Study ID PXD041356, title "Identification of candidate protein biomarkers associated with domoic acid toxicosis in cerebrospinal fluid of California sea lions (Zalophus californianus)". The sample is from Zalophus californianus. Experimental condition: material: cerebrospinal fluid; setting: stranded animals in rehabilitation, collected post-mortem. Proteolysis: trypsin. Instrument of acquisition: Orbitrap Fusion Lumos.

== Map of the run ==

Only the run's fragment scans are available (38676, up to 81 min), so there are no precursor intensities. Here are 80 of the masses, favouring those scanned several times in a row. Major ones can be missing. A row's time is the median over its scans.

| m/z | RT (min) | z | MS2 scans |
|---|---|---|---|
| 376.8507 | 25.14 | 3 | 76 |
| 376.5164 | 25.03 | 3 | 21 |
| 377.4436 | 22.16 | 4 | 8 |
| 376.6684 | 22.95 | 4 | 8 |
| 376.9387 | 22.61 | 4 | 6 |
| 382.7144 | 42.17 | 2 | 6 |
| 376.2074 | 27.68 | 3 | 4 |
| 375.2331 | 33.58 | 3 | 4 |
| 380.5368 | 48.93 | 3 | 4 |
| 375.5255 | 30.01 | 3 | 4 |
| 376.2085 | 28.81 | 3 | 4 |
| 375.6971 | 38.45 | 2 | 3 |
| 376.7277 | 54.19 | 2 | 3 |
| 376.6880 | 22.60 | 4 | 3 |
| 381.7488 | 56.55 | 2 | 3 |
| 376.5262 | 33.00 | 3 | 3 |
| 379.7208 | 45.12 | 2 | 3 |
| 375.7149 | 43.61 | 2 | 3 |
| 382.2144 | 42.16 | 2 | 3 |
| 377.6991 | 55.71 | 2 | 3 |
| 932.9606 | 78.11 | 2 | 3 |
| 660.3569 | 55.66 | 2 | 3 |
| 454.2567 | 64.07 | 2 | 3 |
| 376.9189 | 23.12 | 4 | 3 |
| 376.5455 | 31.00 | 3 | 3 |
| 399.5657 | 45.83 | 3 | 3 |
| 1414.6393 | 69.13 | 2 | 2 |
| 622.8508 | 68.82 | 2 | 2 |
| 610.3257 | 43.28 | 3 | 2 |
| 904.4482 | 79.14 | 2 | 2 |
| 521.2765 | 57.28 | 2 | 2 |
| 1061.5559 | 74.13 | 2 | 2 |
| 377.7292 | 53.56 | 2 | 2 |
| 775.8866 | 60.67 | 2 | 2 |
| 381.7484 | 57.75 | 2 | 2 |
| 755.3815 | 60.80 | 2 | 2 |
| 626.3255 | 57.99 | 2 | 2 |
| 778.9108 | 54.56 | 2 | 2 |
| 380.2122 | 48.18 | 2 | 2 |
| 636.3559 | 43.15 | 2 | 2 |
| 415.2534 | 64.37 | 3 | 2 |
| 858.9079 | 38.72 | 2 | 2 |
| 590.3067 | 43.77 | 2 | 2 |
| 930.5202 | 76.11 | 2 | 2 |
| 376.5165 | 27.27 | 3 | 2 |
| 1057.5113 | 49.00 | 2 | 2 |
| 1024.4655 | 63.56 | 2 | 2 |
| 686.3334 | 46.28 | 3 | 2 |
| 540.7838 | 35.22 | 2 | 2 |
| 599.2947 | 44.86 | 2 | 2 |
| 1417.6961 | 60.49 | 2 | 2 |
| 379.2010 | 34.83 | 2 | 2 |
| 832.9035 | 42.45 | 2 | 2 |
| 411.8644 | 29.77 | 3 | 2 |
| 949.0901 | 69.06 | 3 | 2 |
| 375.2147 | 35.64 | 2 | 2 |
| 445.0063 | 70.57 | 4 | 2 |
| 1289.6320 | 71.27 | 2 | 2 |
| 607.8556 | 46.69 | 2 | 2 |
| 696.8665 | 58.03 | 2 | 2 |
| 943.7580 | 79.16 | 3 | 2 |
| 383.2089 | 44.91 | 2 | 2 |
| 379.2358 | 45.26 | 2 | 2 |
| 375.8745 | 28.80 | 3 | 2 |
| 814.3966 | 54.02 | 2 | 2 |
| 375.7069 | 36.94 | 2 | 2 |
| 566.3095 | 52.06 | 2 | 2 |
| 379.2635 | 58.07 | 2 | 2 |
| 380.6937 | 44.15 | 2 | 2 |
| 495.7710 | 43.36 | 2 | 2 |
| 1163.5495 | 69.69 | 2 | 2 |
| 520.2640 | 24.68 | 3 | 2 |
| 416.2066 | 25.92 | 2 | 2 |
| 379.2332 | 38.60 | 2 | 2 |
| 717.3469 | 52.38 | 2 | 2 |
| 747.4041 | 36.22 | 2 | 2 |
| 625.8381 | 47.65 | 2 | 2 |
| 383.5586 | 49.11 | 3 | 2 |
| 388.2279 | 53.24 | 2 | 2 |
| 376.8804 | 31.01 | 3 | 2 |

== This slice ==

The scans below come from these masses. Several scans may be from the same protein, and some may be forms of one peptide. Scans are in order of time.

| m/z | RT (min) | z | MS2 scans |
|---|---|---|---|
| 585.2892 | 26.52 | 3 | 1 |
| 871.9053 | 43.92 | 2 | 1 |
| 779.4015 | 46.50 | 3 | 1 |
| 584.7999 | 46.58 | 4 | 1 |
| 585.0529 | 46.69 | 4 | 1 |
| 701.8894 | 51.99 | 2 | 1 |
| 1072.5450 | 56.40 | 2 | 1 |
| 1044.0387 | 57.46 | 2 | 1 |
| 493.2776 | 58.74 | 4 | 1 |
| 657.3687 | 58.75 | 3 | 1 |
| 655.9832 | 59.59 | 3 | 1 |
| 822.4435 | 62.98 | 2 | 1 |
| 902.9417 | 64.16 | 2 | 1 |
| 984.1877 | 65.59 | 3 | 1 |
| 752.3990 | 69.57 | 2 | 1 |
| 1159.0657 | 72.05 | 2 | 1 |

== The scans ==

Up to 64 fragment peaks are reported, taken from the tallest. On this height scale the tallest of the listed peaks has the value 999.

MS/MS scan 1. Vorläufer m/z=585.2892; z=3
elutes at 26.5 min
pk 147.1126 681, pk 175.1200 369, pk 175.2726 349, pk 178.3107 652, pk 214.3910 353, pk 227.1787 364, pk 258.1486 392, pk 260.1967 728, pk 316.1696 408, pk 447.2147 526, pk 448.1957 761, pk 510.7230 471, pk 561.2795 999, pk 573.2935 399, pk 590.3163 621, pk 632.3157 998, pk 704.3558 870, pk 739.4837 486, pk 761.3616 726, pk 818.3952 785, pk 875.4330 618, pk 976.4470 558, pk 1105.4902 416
Peptide: QAQHLAETGNNTNDLK
Conf.: probable
Explained peaks: 147.11 -> y1 | 260.20 -> y2 | 316.17 -> b6-H2O 2+ | 447.21 -> b4-H2O | 448.20 -> b4-NH3 | 561.28 -> b5-NH3 | 573.29 -> y5-NH3 | 590.32 -> y5 | 632.32 -> b6-NH3 | 704.36 -> y6 | 761.36 -> b7-NH3 | 818.40 -> y7 | 875.43 -> y8 | 1105.49 -> y10

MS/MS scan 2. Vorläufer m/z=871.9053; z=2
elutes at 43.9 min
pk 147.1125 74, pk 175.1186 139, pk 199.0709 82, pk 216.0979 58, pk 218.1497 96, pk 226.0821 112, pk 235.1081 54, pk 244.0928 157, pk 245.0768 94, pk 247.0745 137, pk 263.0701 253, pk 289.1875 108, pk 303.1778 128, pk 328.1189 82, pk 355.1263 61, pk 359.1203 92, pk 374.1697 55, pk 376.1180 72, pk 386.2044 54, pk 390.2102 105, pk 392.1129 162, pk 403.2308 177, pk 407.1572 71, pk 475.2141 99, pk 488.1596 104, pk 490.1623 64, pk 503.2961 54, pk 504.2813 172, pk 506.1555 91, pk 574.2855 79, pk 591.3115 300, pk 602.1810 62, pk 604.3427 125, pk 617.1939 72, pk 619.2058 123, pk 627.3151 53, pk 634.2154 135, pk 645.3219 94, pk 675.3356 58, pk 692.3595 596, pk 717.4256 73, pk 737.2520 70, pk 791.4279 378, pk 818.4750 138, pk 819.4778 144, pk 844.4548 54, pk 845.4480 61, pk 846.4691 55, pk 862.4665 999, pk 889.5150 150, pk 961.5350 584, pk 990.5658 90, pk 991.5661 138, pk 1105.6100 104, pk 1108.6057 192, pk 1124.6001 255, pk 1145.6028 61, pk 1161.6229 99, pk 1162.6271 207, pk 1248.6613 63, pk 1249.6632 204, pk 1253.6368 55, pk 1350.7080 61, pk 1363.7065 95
Peptide: MDENEYVAVTSTNAAK
Conf.: secure
Explained peaks: 147.11 -> y1 | 216.10 -> int(TN) | 218.15 -> y2 | 226.08 -> int(EN-H2O) | 244.09 -> int(EN) | 245.08 -> int(DE) | 247.07 -> b2 | 289.19 -> y3 | 359.12 -> int(DEN) | 374.17 -> int(STNA) | 376.12 -> b3 | 386.20 -> y4-NH3 | 403.23 -> y4 | 407.16 -> int(NEY) | 490.16 -> b4 | 504.28 -> y5 | 574.29 -> y6-NH3 | 591.31 -> y6 | 602.18 -> b5-NH3 | 619.21 -> b5 | 675.34 -> y7-NH3 | 692.36 -> y7 | 791.43 -> y8 | 844.45 -> y9-H2O | 845.45 -> y9-NH3 | 862.47 -> y9 | 961.54 -> y10 | 1124.60 -> y11 | 1253.64 -> y12

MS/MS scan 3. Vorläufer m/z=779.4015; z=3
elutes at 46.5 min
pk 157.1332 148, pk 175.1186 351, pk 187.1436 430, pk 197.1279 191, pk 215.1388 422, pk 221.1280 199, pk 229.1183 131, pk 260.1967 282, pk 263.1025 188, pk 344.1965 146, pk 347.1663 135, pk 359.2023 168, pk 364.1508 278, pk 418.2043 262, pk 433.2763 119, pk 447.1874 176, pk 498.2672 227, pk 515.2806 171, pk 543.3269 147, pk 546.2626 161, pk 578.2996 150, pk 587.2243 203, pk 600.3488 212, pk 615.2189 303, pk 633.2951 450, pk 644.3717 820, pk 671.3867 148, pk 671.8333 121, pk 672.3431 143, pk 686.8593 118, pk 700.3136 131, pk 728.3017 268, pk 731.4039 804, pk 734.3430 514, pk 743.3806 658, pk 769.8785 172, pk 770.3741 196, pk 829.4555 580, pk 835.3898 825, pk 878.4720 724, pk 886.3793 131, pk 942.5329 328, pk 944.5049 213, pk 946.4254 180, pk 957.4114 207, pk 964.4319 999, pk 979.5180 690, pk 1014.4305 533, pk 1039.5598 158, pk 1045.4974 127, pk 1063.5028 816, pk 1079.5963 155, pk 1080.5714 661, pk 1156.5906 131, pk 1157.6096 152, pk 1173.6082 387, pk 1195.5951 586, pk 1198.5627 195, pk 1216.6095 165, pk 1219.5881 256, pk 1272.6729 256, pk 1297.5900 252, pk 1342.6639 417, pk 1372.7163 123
Peptide: KTEGVTLTNATGVVETTSQAGDR via the M+1 peak
Conf.: probable
Explained peaks: 175.12 -> y1 | 347.17 -> y3 | 418.20 -> y4 | 515.28 -> b5 | 546.26 -> y5 | 578.30 -> b12-H2O 2+ | 633.30 -> y6 | 734.34 -> y7 | 835.39 -> y8 | 944.50 -> b9 | 946.43 -> y9-H2O | 964.43 -> y9 | 1045.50 -> y10-H2O | 1063.50 -> y10 | 1156.59 -> b12-NH3 | 1173.61 -> b12 | 1219.59 -> y12 | 1272.67 -> b13

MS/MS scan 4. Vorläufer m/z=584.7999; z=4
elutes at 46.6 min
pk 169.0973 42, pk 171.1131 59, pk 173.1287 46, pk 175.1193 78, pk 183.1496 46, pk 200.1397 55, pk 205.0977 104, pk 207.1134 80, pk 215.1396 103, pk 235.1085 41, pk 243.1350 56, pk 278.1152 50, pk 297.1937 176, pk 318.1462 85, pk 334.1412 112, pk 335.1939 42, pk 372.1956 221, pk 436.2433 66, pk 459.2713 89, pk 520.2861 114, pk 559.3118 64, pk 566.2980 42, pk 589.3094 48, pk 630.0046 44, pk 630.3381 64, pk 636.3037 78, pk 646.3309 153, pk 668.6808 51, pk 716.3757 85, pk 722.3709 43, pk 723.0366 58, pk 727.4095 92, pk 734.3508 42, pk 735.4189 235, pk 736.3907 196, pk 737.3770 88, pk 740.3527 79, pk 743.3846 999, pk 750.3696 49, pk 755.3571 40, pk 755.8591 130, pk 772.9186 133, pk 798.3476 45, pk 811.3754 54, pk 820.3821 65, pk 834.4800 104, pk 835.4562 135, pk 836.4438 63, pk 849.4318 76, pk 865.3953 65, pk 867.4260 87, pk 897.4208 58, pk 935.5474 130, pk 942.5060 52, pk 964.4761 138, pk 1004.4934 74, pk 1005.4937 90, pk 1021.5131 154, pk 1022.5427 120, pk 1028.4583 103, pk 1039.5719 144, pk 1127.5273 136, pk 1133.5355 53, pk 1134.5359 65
Peptide: GLYDGPVHEVMVPAKPGGSAQAR
Conf.: probable
Explained peaks: 171.11 -> b2 | 175.12 -> y1 | 297.19 -> int(PAK) | 372.20 -> y8 2+ | 436.24 -> y9 2+ | 520.29 -> y11 2+ | 589.31 -> y6 | 630.00 -> y19 3+ | 630.34 -> y19 3+ isotope | 646.33 -> y7 | 743.38 -> y8 | 1022.54 -> y11-NH3 | 1039.57 -> y11

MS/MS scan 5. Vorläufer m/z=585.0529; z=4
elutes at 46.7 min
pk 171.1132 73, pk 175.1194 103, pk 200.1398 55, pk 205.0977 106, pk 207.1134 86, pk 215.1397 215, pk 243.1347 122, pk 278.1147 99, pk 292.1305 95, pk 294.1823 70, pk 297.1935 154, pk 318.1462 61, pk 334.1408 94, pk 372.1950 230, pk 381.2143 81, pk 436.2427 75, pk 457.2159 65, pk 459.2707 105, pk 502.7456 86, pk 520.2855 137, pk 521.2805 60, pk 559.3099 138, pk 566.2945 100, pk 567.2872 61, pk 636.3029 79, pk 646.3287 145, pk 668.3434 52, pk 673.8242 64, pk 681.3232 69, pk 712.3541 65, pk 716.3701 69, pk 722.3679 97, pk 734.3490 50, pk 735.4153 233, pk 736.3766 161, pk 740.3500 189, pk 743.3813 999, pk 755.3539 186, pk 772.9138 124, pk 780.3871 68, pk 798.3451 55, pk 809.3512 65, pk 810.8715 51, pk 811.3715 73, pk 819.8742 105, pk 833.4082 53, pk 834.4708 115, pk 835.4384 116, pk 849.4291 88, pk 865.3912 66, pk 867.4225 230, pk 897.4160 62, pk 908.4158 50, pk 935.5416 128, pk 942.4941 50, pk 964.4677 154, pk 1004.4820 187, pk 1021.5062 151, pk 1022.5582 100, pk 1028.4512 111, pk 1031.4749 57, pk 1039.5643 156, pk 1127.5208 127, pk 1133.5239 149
Peptide: GLYDGPVHEVMVPAKPGGSAQAR via the M+1 peak
Conf.: probable
Explained peaks: 171.11 -> b2 | 175.12 -> y1 | 297.19 -> int(PAK) | 372.20 -> y8 2+ | 436.24 -> y9 2+ | 520.29 -> y11 2+ | 646.33 -> y7 | 668.34 -> y20 3+ | 743.38 -> y8 | 1039.56 -> y11

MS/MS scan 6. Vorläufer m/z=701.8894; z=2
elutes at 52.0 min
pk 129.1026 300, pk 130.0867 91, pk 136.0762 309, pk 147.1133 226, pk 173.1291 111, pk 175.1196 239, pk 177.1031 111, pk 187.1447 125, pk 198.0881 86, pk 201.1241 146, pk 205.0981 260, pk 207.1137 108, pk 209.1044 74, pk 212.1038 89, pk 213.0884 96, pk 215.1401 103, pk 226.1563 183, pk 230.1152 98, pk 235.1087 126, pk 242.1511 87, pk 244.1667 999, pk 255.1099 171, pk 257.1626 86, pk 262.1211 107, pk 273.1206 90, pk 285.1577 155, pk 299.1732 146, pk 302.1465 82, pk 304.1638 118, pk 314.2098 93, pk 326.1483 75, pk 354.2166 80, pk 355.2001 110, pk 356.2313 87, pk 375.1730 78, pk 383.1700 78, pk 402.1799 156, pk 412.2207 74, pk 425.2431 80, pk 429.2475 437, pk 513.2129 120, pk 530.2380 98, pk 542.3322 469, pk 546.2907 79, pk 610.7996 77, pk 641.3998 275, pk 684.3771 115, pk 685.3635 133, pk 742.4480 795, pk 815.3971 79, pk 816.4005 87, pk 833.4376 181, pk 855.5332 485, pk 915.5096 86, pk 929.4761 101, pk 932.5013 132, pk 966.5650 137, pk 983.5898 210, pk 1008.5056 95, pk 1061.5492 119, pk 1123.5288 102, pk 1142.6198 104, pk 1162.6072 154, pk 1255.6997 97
Peptide: no confident match

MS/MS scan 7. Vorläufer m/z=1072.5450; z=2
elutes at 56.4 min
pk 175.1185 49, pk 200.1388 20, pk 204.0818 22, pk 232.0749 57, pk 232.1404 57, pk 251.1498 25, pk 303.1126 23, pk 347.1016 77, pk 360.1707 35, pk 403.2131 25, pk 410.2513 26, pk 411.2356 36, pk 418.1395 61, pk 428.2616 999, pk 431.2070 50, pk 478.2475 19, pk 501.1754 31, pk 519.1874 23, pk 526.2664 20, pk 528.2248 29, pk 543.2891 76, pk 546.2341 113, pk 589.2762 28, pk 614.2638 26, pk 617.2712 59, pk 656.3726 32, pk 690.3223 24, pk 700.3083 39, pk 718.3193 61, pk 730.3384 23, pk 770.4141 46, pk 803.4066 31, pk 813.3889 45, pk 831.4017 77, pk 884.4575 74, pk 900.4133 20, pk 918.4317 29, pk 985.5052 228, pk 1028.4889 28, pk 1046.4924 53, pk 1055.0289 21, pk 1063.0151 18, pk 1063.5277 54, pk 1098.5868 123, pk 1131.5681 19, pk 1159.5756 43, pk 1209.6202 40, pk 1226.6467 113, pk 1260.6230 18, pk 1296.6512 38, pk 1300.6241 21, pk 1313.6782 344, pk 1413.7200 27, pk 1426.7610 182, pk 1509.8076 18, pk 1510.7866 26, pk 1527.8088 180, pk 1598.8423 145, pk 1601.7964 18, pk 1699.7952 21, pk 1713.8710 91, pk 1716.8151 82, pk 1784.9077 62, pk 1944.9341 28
Peptide: KAC[Carbamidomethyl]ADATLSQITNNIDPVGR
Conf.: secure
Explained peaks: 175.12 -> y1 | 200.14 -> b2 | 204.08 -> int(AC[Carbamidomethyl]-CO) | 232.07 -> int(AC[Carbamidomethyl]) | 232.14 -> y2 | 303.11 -> int(AC[Carbamidomethyl]A) | 347.10 -> int(C[Carbamidomethyl]AD) | 360.17 -> b3 | 403.21 -> a4 | 410.25 -> y4-H2O | 411.24 -> y4-NH3 | 418.14 -> int(AC[Carbamidomethyl]AD) | 428.26 -> y4 | 431.21 -> b4 | 526.27 -> y5-NH3 | 528.22 -> b5-H2O | 543.29 -> y5 | 546.23 -> b5 | 589.28 -> a6 | 617.27 -> b6 | 656.37 -> y6 | 690.32 -> a7 | 700.31 -> b7-H2O | 718.32 -> b7 | 770.41 -> y7 | 803.41 -> a8 | 813.39 -> b8-H2O | 831.40 -> b8 | 884.46 -> y8 | 900.41 -> b9-H2O | 918.43 -> b9 | 985.51 -> y9 | 1028.49 -> b10-H2O | 1046.49 -> b10 | 1063.53 -> p-H2O 2+ | 1098.59 -> y10 | 1159.58 -> b11 | 1209.62 -> y11-NH3 | 1226.65 -> y11 | 1260.62 -> b12 | 1296.65 -> y12-NH3 | 1313.68 -> y12 | 1426.76 -> y13 | 1509.81 -> y14-H2O | 1510.79 -> y14-NH3 | 1527.81 -> y14 | 1598.84 -> y15 | 1601.80 -> b15 | 1699.80 -> b16-NH3 | 1713.87 -> y16 | 1716.82 -> b16 | 1784.91 -> y17 | 1944.93 -> y18

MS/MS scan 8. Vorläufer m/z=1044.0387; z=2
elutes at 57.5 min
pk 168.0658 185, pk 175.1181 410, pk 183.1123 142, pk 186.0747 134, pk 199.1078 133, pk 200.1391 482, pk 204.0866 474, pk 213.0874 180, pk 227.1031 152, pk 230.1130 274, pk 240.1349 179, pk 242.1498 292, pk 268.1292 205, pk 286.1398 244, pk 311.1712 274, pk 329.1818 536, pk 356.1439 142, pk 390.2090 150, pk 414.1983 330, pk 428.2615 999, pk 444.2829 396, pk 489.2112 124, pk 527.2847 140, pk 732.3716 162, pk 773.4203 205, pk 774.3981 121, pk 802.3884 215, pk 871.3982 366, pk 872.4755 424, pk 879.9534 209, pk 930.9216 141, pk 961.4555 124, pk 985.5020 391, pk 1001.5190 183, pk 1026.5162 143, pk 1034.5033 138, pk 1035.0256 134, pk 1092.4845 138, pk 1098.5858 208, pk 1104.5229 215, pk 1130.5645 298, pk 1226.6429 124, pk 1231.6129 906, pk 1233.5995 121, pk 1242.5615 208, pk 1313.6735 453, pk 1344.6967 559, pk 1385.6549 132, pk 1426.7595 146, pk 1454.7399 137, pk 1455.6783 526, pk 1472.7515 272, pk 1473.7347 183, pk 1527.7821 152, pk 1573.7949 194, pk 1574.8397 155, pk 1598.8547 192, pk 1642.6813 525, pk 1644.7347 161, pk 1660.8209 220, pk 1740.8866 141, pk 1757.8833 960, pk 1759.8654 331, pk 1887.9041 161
Relative to scan 7, this peptide measures about 57.01 Da lighter. The peaks in common include scan 7's y1, y4, y9, y10, y11, y12, y13 and y15. Shifted by that mass: that scan's b5 to 489.21, y18 to 1887.90.
Peptide: KACADATLSQITNNIDPVGR
Conf.: secure
Explained peaks: 175.12 -> y1 | 183.11 -> b2-NH3 | 200.14 -> b2 | 311.17 -> int(LSQ-H2O) | 329.18 -> int(LSQ) | 428.26 -> y4 | 489.21 -> b5 | 985.50 -> y9 | 1035.03 -> p-H2O 2+ | 1098.59 -> y10 | 1226.64 -> y11 | 1313.67 -> y12 | 1426.76 -> y13 | 1598.85 -> y15 | 1887.90 -> y18

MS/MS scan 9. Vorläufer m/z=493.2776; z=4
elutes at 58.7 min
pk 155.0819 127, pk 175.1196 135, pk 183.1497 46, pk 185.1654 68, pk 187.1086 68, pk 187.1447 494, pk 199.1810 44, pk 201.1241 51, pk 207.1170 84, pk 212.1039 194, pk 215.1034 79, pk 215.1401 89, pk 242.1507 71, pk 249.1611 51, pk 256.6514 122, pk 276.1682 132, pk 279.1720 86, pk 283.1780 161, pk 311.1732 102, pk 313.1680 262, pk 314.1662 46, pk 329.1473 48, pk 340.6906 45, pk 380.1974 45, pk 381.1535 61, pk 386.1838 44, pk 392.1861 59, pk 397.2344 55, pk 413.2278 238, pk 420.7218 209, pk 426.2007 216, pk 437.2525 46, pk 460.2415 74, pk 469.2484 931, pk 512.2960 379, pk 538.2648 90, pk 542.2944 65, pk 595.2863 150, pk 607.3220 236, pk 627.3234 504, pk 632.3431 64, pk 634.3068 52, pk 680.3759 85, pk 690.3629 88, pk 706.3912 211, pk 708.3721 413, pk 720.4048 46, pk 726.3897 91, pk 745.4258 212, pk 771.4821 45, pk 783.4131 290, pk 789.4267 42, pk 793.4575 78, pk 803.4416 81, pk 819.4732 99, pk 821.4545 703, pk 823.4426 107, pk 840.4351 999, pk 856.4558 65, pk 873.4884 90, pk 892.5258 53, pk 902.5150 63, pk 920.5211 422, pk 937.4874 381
Peptide: TIDAHGLLVLPGGVDVHTR
Conf.: secure
Explained peaks: 155.08 -> int(PG) | 175.12 -> y1 | 187.11 -> int(VD-CO) | 187.14 -> a2 | 207.12 -> y3 2+ | 212.10 -> int(PGG) | 215.10 -> int(VD) | 215.14 -> b2 | 256.65 -> y4 2+ | 276.17 -> y2 | 311.17 -> int(PGGV) | 313.17 -> y9 3+ | 314.17 -> y5 2+ | 329.15 -> int(GGVD) | 381.15 -> int(DAHG) | 413.23 -> y3 | 420.72 -> y8 2+ | 426.20 -> int(PGGVD) | 460.24 -> y9-H2O 2+ | 469.25 -> y9 2+ | 512.30 -> y4 | 538.26 -> b5 | 595.29 -> b6 | 627.32 -> y5 | 680.38 -> a7 | 690.36 -> b7-H2O | 708.37 -> b7 | 726.39 -> y6 | 783.41 -> y7 | 793.46 -> a8 | 803.44 -> b8-H2O | 821.45 -> b8 | 840.44 -> y8 | 892.53 -> a9 | 902.52 -> b9-H2O | 920.52 -> b9 | 937.49 -> y9

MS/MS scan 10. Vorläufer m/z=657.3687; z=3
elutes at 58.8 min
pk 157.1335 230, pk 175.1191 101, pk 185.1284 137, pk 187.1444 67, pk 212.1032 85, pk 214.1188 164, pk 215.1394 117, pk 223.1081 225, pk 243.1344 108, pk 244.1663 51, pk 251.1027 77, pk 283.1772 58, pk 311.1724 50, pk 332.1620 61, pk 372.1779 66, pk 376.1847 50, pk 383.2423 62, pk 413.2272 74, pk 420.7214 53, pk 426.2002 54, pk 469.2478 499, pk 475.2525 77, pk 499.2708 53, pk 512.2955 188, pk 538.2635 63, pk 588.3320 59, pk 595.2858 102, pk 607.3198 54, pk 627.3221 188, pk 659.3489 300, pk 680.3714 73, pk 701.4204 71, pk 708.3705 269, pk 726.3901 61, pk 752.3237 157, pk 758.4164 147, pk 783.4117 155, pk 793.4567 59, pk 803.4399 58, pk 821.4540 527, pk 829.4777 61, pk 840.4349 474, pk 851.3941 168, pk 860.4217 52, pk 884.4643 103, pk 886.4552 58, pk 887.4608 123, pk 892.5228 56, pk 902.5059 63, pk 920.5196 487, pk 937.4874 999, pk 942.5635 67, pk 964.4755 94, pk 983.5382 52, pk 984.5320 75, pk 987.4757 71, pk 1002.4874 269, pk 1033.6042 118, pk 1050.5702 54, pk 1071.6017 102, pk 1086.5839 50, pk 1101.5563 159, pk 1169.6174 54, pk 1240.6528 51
The same neutral mass as scan 9, at another charge and at about the same time. Shared peaks include scan 9's y4, y5, y6, y7, y8, y8 2+, y9 and y9 2+.
Peptide: TIDAHGLLVLPGGVDVHTR
Conf.: secure
Explained peaks: 175.12 -> y1 | 187.14 -> a2 | 212.10 -> int(PGG) | 214.12 -> int(GGV) | 215.14 -> b2 | 311.17 -> int(PGGV) | 413.23 -> y3 | 420.72 -> y8 2+ | 426.20 -> int(PGGVD) | 469.25 -> y9 2+ | 512.30 -> y4 | 538.26 -> b5 | 595.29 -> b6 | 627.32 -> y5 | 680.37 -> a7 | 708.37 -> b7 | 726.39 -> y6 | 783.41 -> y7 | 793.46 -> a8 | 803.44 -> b8-H2O | 821.45 -> b8 | 840.43 -> y8 | 892.52 -> a9 | 902.51 -> b9-H2O | 920.52 -> b9 | 937.49 -> y9 | 1033.60 -> b10 | 1050.57 -> y10

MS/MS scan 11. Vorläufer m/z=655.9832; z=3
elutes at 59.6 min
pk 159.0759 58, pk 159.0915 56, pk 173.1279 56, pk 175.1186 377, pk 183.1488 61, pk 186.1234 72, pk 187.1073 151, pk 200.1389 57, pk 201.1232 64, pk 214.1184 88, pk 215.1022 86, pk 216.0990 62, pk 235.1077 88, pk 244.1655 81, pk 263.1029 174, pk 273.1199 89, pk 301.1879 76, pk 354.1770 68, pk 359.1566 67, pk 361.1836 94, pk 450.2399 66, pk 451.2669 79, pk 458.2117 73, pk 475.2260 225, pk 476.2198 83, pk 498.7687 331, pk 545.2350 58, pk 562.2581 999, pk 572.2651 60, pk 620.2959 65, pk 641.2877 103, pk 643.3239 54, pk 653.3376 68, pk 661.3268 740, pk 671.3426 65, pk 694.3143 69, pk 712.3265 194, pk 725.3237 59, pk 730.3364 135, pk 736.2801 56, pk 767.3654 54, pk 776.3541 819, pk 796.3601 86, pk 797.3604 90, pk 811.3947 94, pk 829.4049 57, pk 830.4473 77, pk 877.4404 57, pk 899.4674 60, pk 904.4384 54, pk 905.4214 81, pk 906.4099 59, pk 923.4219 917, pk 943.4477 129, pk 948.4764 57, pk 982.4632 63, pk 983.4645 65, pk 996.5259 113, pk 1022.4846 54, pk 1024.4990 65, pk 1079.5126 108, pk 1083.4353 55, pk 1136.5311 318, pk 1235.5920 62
Peptide: GTGGVDTAAVGGVFDVSNADR via the M+1 peak
Conf.: probable
Explained peaks: 159.08 -> b2 | 175.12 -> y1 | 187.11 -> int(VS) | 214.12 -> int(GGV) | 215.10 -> int(VD) | 216.10 -> b3 | 235.11 -> int(FD-CO) | 263.10 -> int(FD) | 273.12 -> b4 | 354.18 -> b5-H2O | 359.16 -> int(DTAA) | 361.18 -> y3 | 475.23 -> y4 | 545.24 -> y5-NH3 | 562.26 -> y5 | 641.29 -> b8-H2O | 661.33 -> y6 | 712.33 -> b9-H2O | 730.34 -> b9 | 776.35 -> y7 | 811.39 -> b10-H2O | 829.40 -> b10 | 923.42 -> y8 | 943.45 -> b12 | 1022.48 -> y9 | 1024.50 -> b13-H2O | 1079.51 -> y10 | 1136.53 -> y11 | 1235.59 -> y12

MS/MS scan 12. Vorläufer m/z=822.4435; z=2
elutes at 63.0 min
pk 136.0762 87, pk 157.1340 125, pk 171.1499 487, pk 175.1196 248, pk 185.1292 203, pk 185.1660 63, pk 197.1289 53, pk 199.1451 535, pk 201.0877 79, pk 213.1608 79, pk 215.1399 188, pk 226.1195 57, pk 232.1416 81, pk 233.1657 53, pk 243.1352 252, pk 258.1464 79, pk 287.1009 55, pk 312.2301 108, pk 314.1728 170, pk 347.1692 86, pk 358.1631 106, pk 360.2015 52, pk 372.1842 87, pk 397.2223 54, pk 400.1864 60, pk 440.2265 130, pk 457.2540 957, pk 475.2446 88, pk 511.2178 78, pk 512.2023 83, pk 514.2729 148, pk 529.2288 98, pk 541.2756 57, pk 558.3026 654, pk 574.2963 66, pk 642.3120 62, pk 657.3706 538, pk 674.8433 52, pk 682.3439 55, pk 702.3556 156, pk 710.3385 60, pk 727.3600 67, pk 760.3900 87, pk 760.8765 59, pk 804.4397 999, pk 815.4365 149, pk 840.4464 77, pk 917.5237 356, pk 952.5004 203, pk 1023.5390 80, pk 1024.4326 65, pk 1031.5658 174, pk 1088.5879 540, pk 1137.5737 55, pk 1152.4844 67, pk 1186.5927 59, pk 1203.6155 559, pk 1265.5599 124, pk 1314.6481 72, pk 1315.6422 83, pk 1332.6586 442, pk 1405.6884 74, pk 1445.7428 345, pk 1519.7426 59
Peptide: VVLEDGNLFVTPGAGR
Conf.: secure
Explained peaks: 171.15 -> a2 | 175.12 -> y1 | 185.17 -> int(VL-CO) | 199.15 -> b2 | 213.16 -> int(VL) | 215.14 -> int(LE-CO) | 226.12 -> int(PGA) | 232.14 -> y2 | 243.14 -> int(LE) | 287.10 -> int(DGN) | 312.23 -> b3 | 358.16 -> int(LED) | 360.20 -> y4 | 400.19 -> int(DGNL) | 440.23 -> y5-NH3 | 457.25 -> y5 | 541.28 -> y6-NH3 | 558.30 -> y6 | 657.37 -> y7 | 710.34 -> b7-NH3 | 727.36 -> b7 | 804.44 -> y8 | 840.45 -> b8 | 917.52 -> y9 | 1031.57 -> y10 | 1088.59 -> y11 | 1186.59 -> y12-NH3 | 1203.62 -> y12 | 1314.65 -> y13-H2O | 1315.64 -> y13-NH3 | 1332.66 -> y13 | 1445.74 -> y14

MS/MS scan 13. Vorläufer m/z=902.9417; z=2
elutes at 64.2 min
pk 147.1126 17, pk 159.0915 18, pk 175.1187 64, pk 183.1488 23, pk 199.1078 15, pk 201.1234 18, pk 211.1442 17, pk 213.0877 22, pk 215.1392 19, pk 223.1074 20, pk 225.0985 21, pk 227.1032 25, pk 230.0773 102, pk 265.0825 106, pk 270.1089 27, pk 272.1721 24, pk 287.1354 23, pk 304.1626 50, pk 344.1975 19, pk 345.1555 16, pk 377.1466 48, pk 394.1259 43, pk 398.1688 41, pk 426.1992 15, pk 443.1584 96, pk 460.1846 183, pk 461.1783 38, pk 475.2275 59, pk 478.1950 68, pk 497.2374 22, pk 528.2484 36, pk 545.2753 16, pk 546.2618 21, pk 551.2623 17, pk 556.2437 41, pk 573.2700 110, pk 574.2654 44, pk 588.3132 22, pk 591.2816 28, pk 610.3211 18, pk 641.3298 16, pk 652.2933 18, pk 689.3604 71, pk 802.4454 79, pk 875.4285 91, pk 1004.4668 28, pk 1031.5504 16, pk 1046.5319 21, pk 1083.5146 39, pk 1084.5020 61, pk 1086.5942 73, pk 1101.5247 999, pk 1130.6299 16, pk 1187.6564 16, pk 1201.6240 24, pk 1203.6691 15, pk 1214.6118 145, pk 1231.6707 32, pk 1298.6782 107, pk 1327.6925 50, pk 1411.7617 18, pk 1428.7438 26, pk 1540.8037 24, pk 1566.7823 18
Peptide: DNFTLIPEGTNGIEER
Conf.: secure
Explained peaks: 175.12 -> y1 | 183.15 -> int(IP-CO) | 199.11 -> int(PE-CO) | 211.14 -> int(IP) | 215.14 -> int(TL) | 227.10 -> int(PE) | 230.08 -> b2 | 287.14 -> y2-NH3 | 304.16 -> y2 | 377.15 -> b3 | 460.18 -> b4-H2O | 478.20 -> b4 | 551.26 -> y10 2+ | 573.27 -> b5-H2O | 591.28 -> b5 | 875.43 -> y8 | 1004.47 -> y9 | 1083.51 -> y10-H2O | 1084.50 -> y10-NH3 | 1101.52 -> y10 | 1214.61 -> y11 | 1327.69 -> y12 | 1428.74 -> y13

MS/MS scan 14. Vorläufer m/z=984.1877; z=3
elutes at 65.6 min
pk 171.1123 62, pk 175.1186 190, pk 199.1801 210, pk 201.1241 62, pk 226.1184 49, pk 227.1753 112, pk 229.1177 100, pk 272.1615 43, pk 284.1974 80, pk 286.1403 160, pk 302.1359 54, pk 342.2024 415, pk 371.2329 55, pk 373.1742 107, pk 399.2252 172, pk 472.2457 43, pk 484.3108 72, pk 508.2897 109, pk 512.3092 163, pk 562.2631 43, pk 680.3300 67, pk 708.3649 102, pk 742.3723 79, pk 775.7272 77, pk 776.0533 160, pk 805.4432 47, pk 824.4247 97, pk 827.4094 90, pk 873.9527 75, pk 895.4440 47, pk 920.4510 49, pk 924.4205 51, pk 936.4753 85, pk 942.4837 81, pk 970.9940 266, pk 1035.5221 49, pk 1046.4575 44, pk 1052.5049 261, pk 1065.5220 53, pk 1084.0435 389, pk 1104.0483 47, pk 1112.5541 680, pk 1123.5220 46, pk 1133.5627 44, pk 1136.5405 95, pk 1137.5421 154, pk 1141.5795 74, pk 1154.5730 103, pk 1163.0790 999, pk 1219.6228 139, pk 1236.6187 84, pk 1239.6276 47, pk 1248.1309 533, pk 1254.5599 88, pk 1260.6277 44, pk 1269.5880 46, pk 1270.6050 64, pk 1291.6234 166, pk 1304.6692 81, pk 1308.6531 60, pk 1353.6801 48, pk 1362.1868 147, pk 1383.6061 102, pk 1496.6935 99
Peptide: LLDLGITGPEGHVLSRPEEVEAEAVYR via the M+1 peak
Conf.: secure
Explained peaks: 171.11 -> int(LG) | 175.12 -> y1 | 199.18 -> a2 | 201.12 -> int(LS) | 227.18 -> b2 | 229.12 -> int(LD) | 272.16 -> int(GIT) | 284.20 -> int(LGI) | 286.14 -> int(DLG) | 342.20 -> b3 | 399.23 -> int(LDLG) | 484.31 -> a5 | 508.29 -> y4 | 512.31 -> b5 | 708.36 -> y6 | 824.42 -> y14 2+ | 873.95 -> y15 2+ | 936.48 -> y8 | 942.48 -> y16 2+ | 970.99 -> y17 2+ | 1035.52 -> y18 2+ | 1065.52 -> y9 | 1084.04 -> y19 2+ | 1104.05 -> y20-NH3 2+ | 1112.55 -> y20 2+ | 1154.57 -> y21-NH3 2+ | 1163.08 -> y21 2+ | 1219.62 -> y22 2+ | 1239.63 -> y23-NH3 2+ | 1248.13 -> y23 2+ | 1291.62 -> y11 | 1304.67 -> y24 2+ | 1353.68 -> y25-NH3 2+ | 1362.19 -> y25 2+

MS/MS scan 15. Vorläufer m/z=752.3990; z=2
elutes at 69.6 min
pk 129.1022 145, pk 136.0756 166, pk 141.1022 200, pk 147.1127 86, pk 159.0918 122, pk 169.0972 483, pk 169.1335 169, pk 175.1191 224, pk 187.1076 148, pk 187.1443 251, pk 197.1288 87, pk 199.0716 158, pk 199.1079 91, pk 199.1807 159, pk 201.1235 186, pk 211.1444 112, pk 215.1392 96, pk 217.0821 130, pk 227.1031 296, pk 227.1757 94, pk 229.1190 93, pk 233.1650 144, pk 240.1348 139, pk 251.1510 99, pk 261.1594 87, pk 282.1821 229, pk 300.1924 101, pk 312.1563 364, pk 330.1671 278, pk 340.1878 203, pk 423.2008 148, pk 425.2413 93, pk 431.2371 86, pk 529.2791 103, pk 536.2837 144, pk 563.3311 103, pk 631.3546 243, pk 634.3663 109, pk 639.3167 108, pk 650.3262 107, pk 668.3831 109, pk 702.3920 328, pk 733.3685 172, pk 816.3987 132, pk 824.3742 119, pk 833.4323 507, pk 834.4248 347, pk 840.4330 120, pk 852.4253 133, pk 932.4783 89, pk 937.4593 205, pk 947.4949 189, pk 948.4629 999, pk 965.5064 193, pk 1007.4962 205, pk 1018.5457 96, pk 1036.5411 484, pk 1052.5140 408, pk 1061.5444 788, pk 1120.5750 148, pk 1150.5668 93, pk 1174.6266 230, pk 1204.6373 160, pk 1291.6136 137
Peptide: ESLLLDMASLQQR
Conf.: secure
Explained peaks: 175.12 -> y1 | 199.07 -> b2-H2O | 217.08 -> b2 | 312.16 -> b3-H2O | 330.17 -> b3 | 425.24 -> b4-H2O | 431.24 -> y3 | 631.35 -> y5 | 702.39 -> y6 | 816.40 -> y7-NH3 | 833.43 -> y7 | 948.46 -> y8 | 1061.54 -> y9 | 1174.63 -> y10

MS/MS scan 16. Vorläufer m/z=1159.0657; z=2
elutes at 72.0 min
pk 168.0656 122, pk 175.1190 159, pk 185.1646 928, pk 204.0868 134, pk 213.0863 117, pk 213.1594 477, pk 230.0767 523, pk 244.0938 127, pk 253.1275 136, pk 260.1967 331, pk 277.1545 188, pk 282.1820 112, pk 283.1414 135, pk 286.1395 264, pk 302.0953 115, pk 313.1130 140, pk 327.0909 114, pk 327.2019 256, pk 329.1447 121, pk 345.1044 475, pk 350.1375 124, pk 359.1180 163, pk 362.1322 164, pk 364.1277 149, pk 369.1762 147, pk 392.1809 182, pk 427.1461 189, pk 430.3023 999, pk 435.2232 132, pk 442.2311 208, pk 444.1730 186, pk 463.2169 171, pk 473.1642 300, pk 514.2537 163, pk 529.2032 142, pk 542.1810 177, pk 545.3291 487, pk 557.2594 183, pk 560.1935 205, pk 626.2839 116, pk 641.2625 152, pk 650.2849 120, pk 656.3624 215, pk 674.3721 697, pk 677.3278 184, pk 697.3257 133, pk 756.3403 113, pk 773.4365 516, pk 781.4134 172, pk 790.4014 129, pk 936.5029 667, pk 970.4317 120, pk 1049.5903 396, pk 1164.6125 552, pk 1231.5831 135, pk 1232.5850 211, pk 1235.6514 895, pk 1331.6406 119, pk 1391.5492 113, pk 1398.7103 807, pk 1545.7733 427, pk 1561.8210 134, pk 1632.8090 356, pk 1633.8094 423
Peptide: IVNDDQSFYADLYVEDGLIK
Conf.: secure
Explained peaks: 185.16 -> a2 | 213.16 -> b2 | 230.08 -> int(ND) | 244.09 -> int(DQ) | 260.20 -> y2 | 277.15 -> int(LY) | 286.14 -> int(DGL) | 302.10 -> int(EDG) | 327.20 -> b3 | 329.14 -> int(VND) | 345.10 -> int(NDD) | 350.14 -> int(YAD) | 359.12 -> int(DDQ) | 392.18 -> int(DLY) | 430.30 -> y4 | 442.23 -> b4 | 444.17 -> int(VNDD) | 463.22 -> int(YADL) | 473.16 -> int(NDDQ) | 545.33 -> y5 | 557.26 -> b5 | 656.36 -> y6-H2O | 674.37 -> y6 | 773.44 -> y7 | 936.50 -> y8 | 1049.59 -> y9 | 1164.61 -> y10 | 1235.65 -> y11 | 1398.71 -> y12 | 1545.77 -> y13 | 1632.81 -> y14 | 1633.81 -> y14 isotope

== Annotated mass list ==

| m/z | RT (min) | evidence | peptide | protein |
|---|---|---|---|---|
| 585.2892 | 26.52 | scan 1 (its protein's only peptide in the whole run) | QAQHLAETGNNTNDLK | TTC37 (rests on one peptide) |
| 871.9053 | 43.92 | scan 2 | MDENEYVAVTSTNAAK | DPYSL4 |
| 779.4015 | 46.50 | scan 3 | KTEGVTLTNATGVVETTSQAGDR via the M+1 peak | PACSIN1 |
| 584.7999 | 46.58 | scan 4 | GLYDGPVHEVMVPAKPGGSAQAR | DPYSL4 |
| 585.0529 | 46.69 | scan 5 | GLYDGPVHEVMVPAKPGGSAQAR via the M+1 peak | DPYSL4 |
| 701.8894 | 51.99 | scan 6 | unassigned | - |
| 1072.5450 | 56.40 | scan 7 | KAC[Carbamidomethyl]ADATLSQITNNIDPVGR | GNB1 |
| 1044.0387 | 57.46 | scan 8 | KACADATLSQITNNIDPVGR | GNB1 |
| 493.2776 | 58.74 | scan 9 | TIDAHGLLVLPGGVDVHTR | DPYSL4 |
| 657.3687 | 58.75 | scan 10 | TIDAHGLLVLPGGVDVHTR | DPYSL4 |
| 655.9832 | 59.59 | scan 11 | GTGGVDTAAVGGVFDVSNADR via the M+1 peak | CKB |
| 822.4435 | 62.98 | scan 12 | VVLEDGNLFVTPGAGR | DPYSL4 |
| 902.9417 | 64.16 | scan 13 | DNFTLIPEGTNGIEER | DPYSL4 |
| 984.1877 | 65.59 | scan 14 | LLDLGITGPEGHVLSRPEEVEAEAVYR via the M+1 peak | DPYSL4 |
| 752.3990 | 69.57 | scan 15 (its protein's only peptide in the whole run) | ESLLLDMASLQQR | CLSTN3 (rests on one peptide) |
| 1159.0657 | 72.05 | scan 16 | IVNDDQSFYADLYVEDGLIK | DPYSL4 |

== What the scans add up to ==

- Scans 2, 4, 5, 9, 10, 12, 13, 14 and 16: 7 peptides of Dihydropyrimidinase-related protein 4 (DPYSL4, A0A6J2D6K2). These scans cover residues 24-43, 57-75, 212-238, 346-361, 375-390, 452-467 and 497-519 of its 572 residues.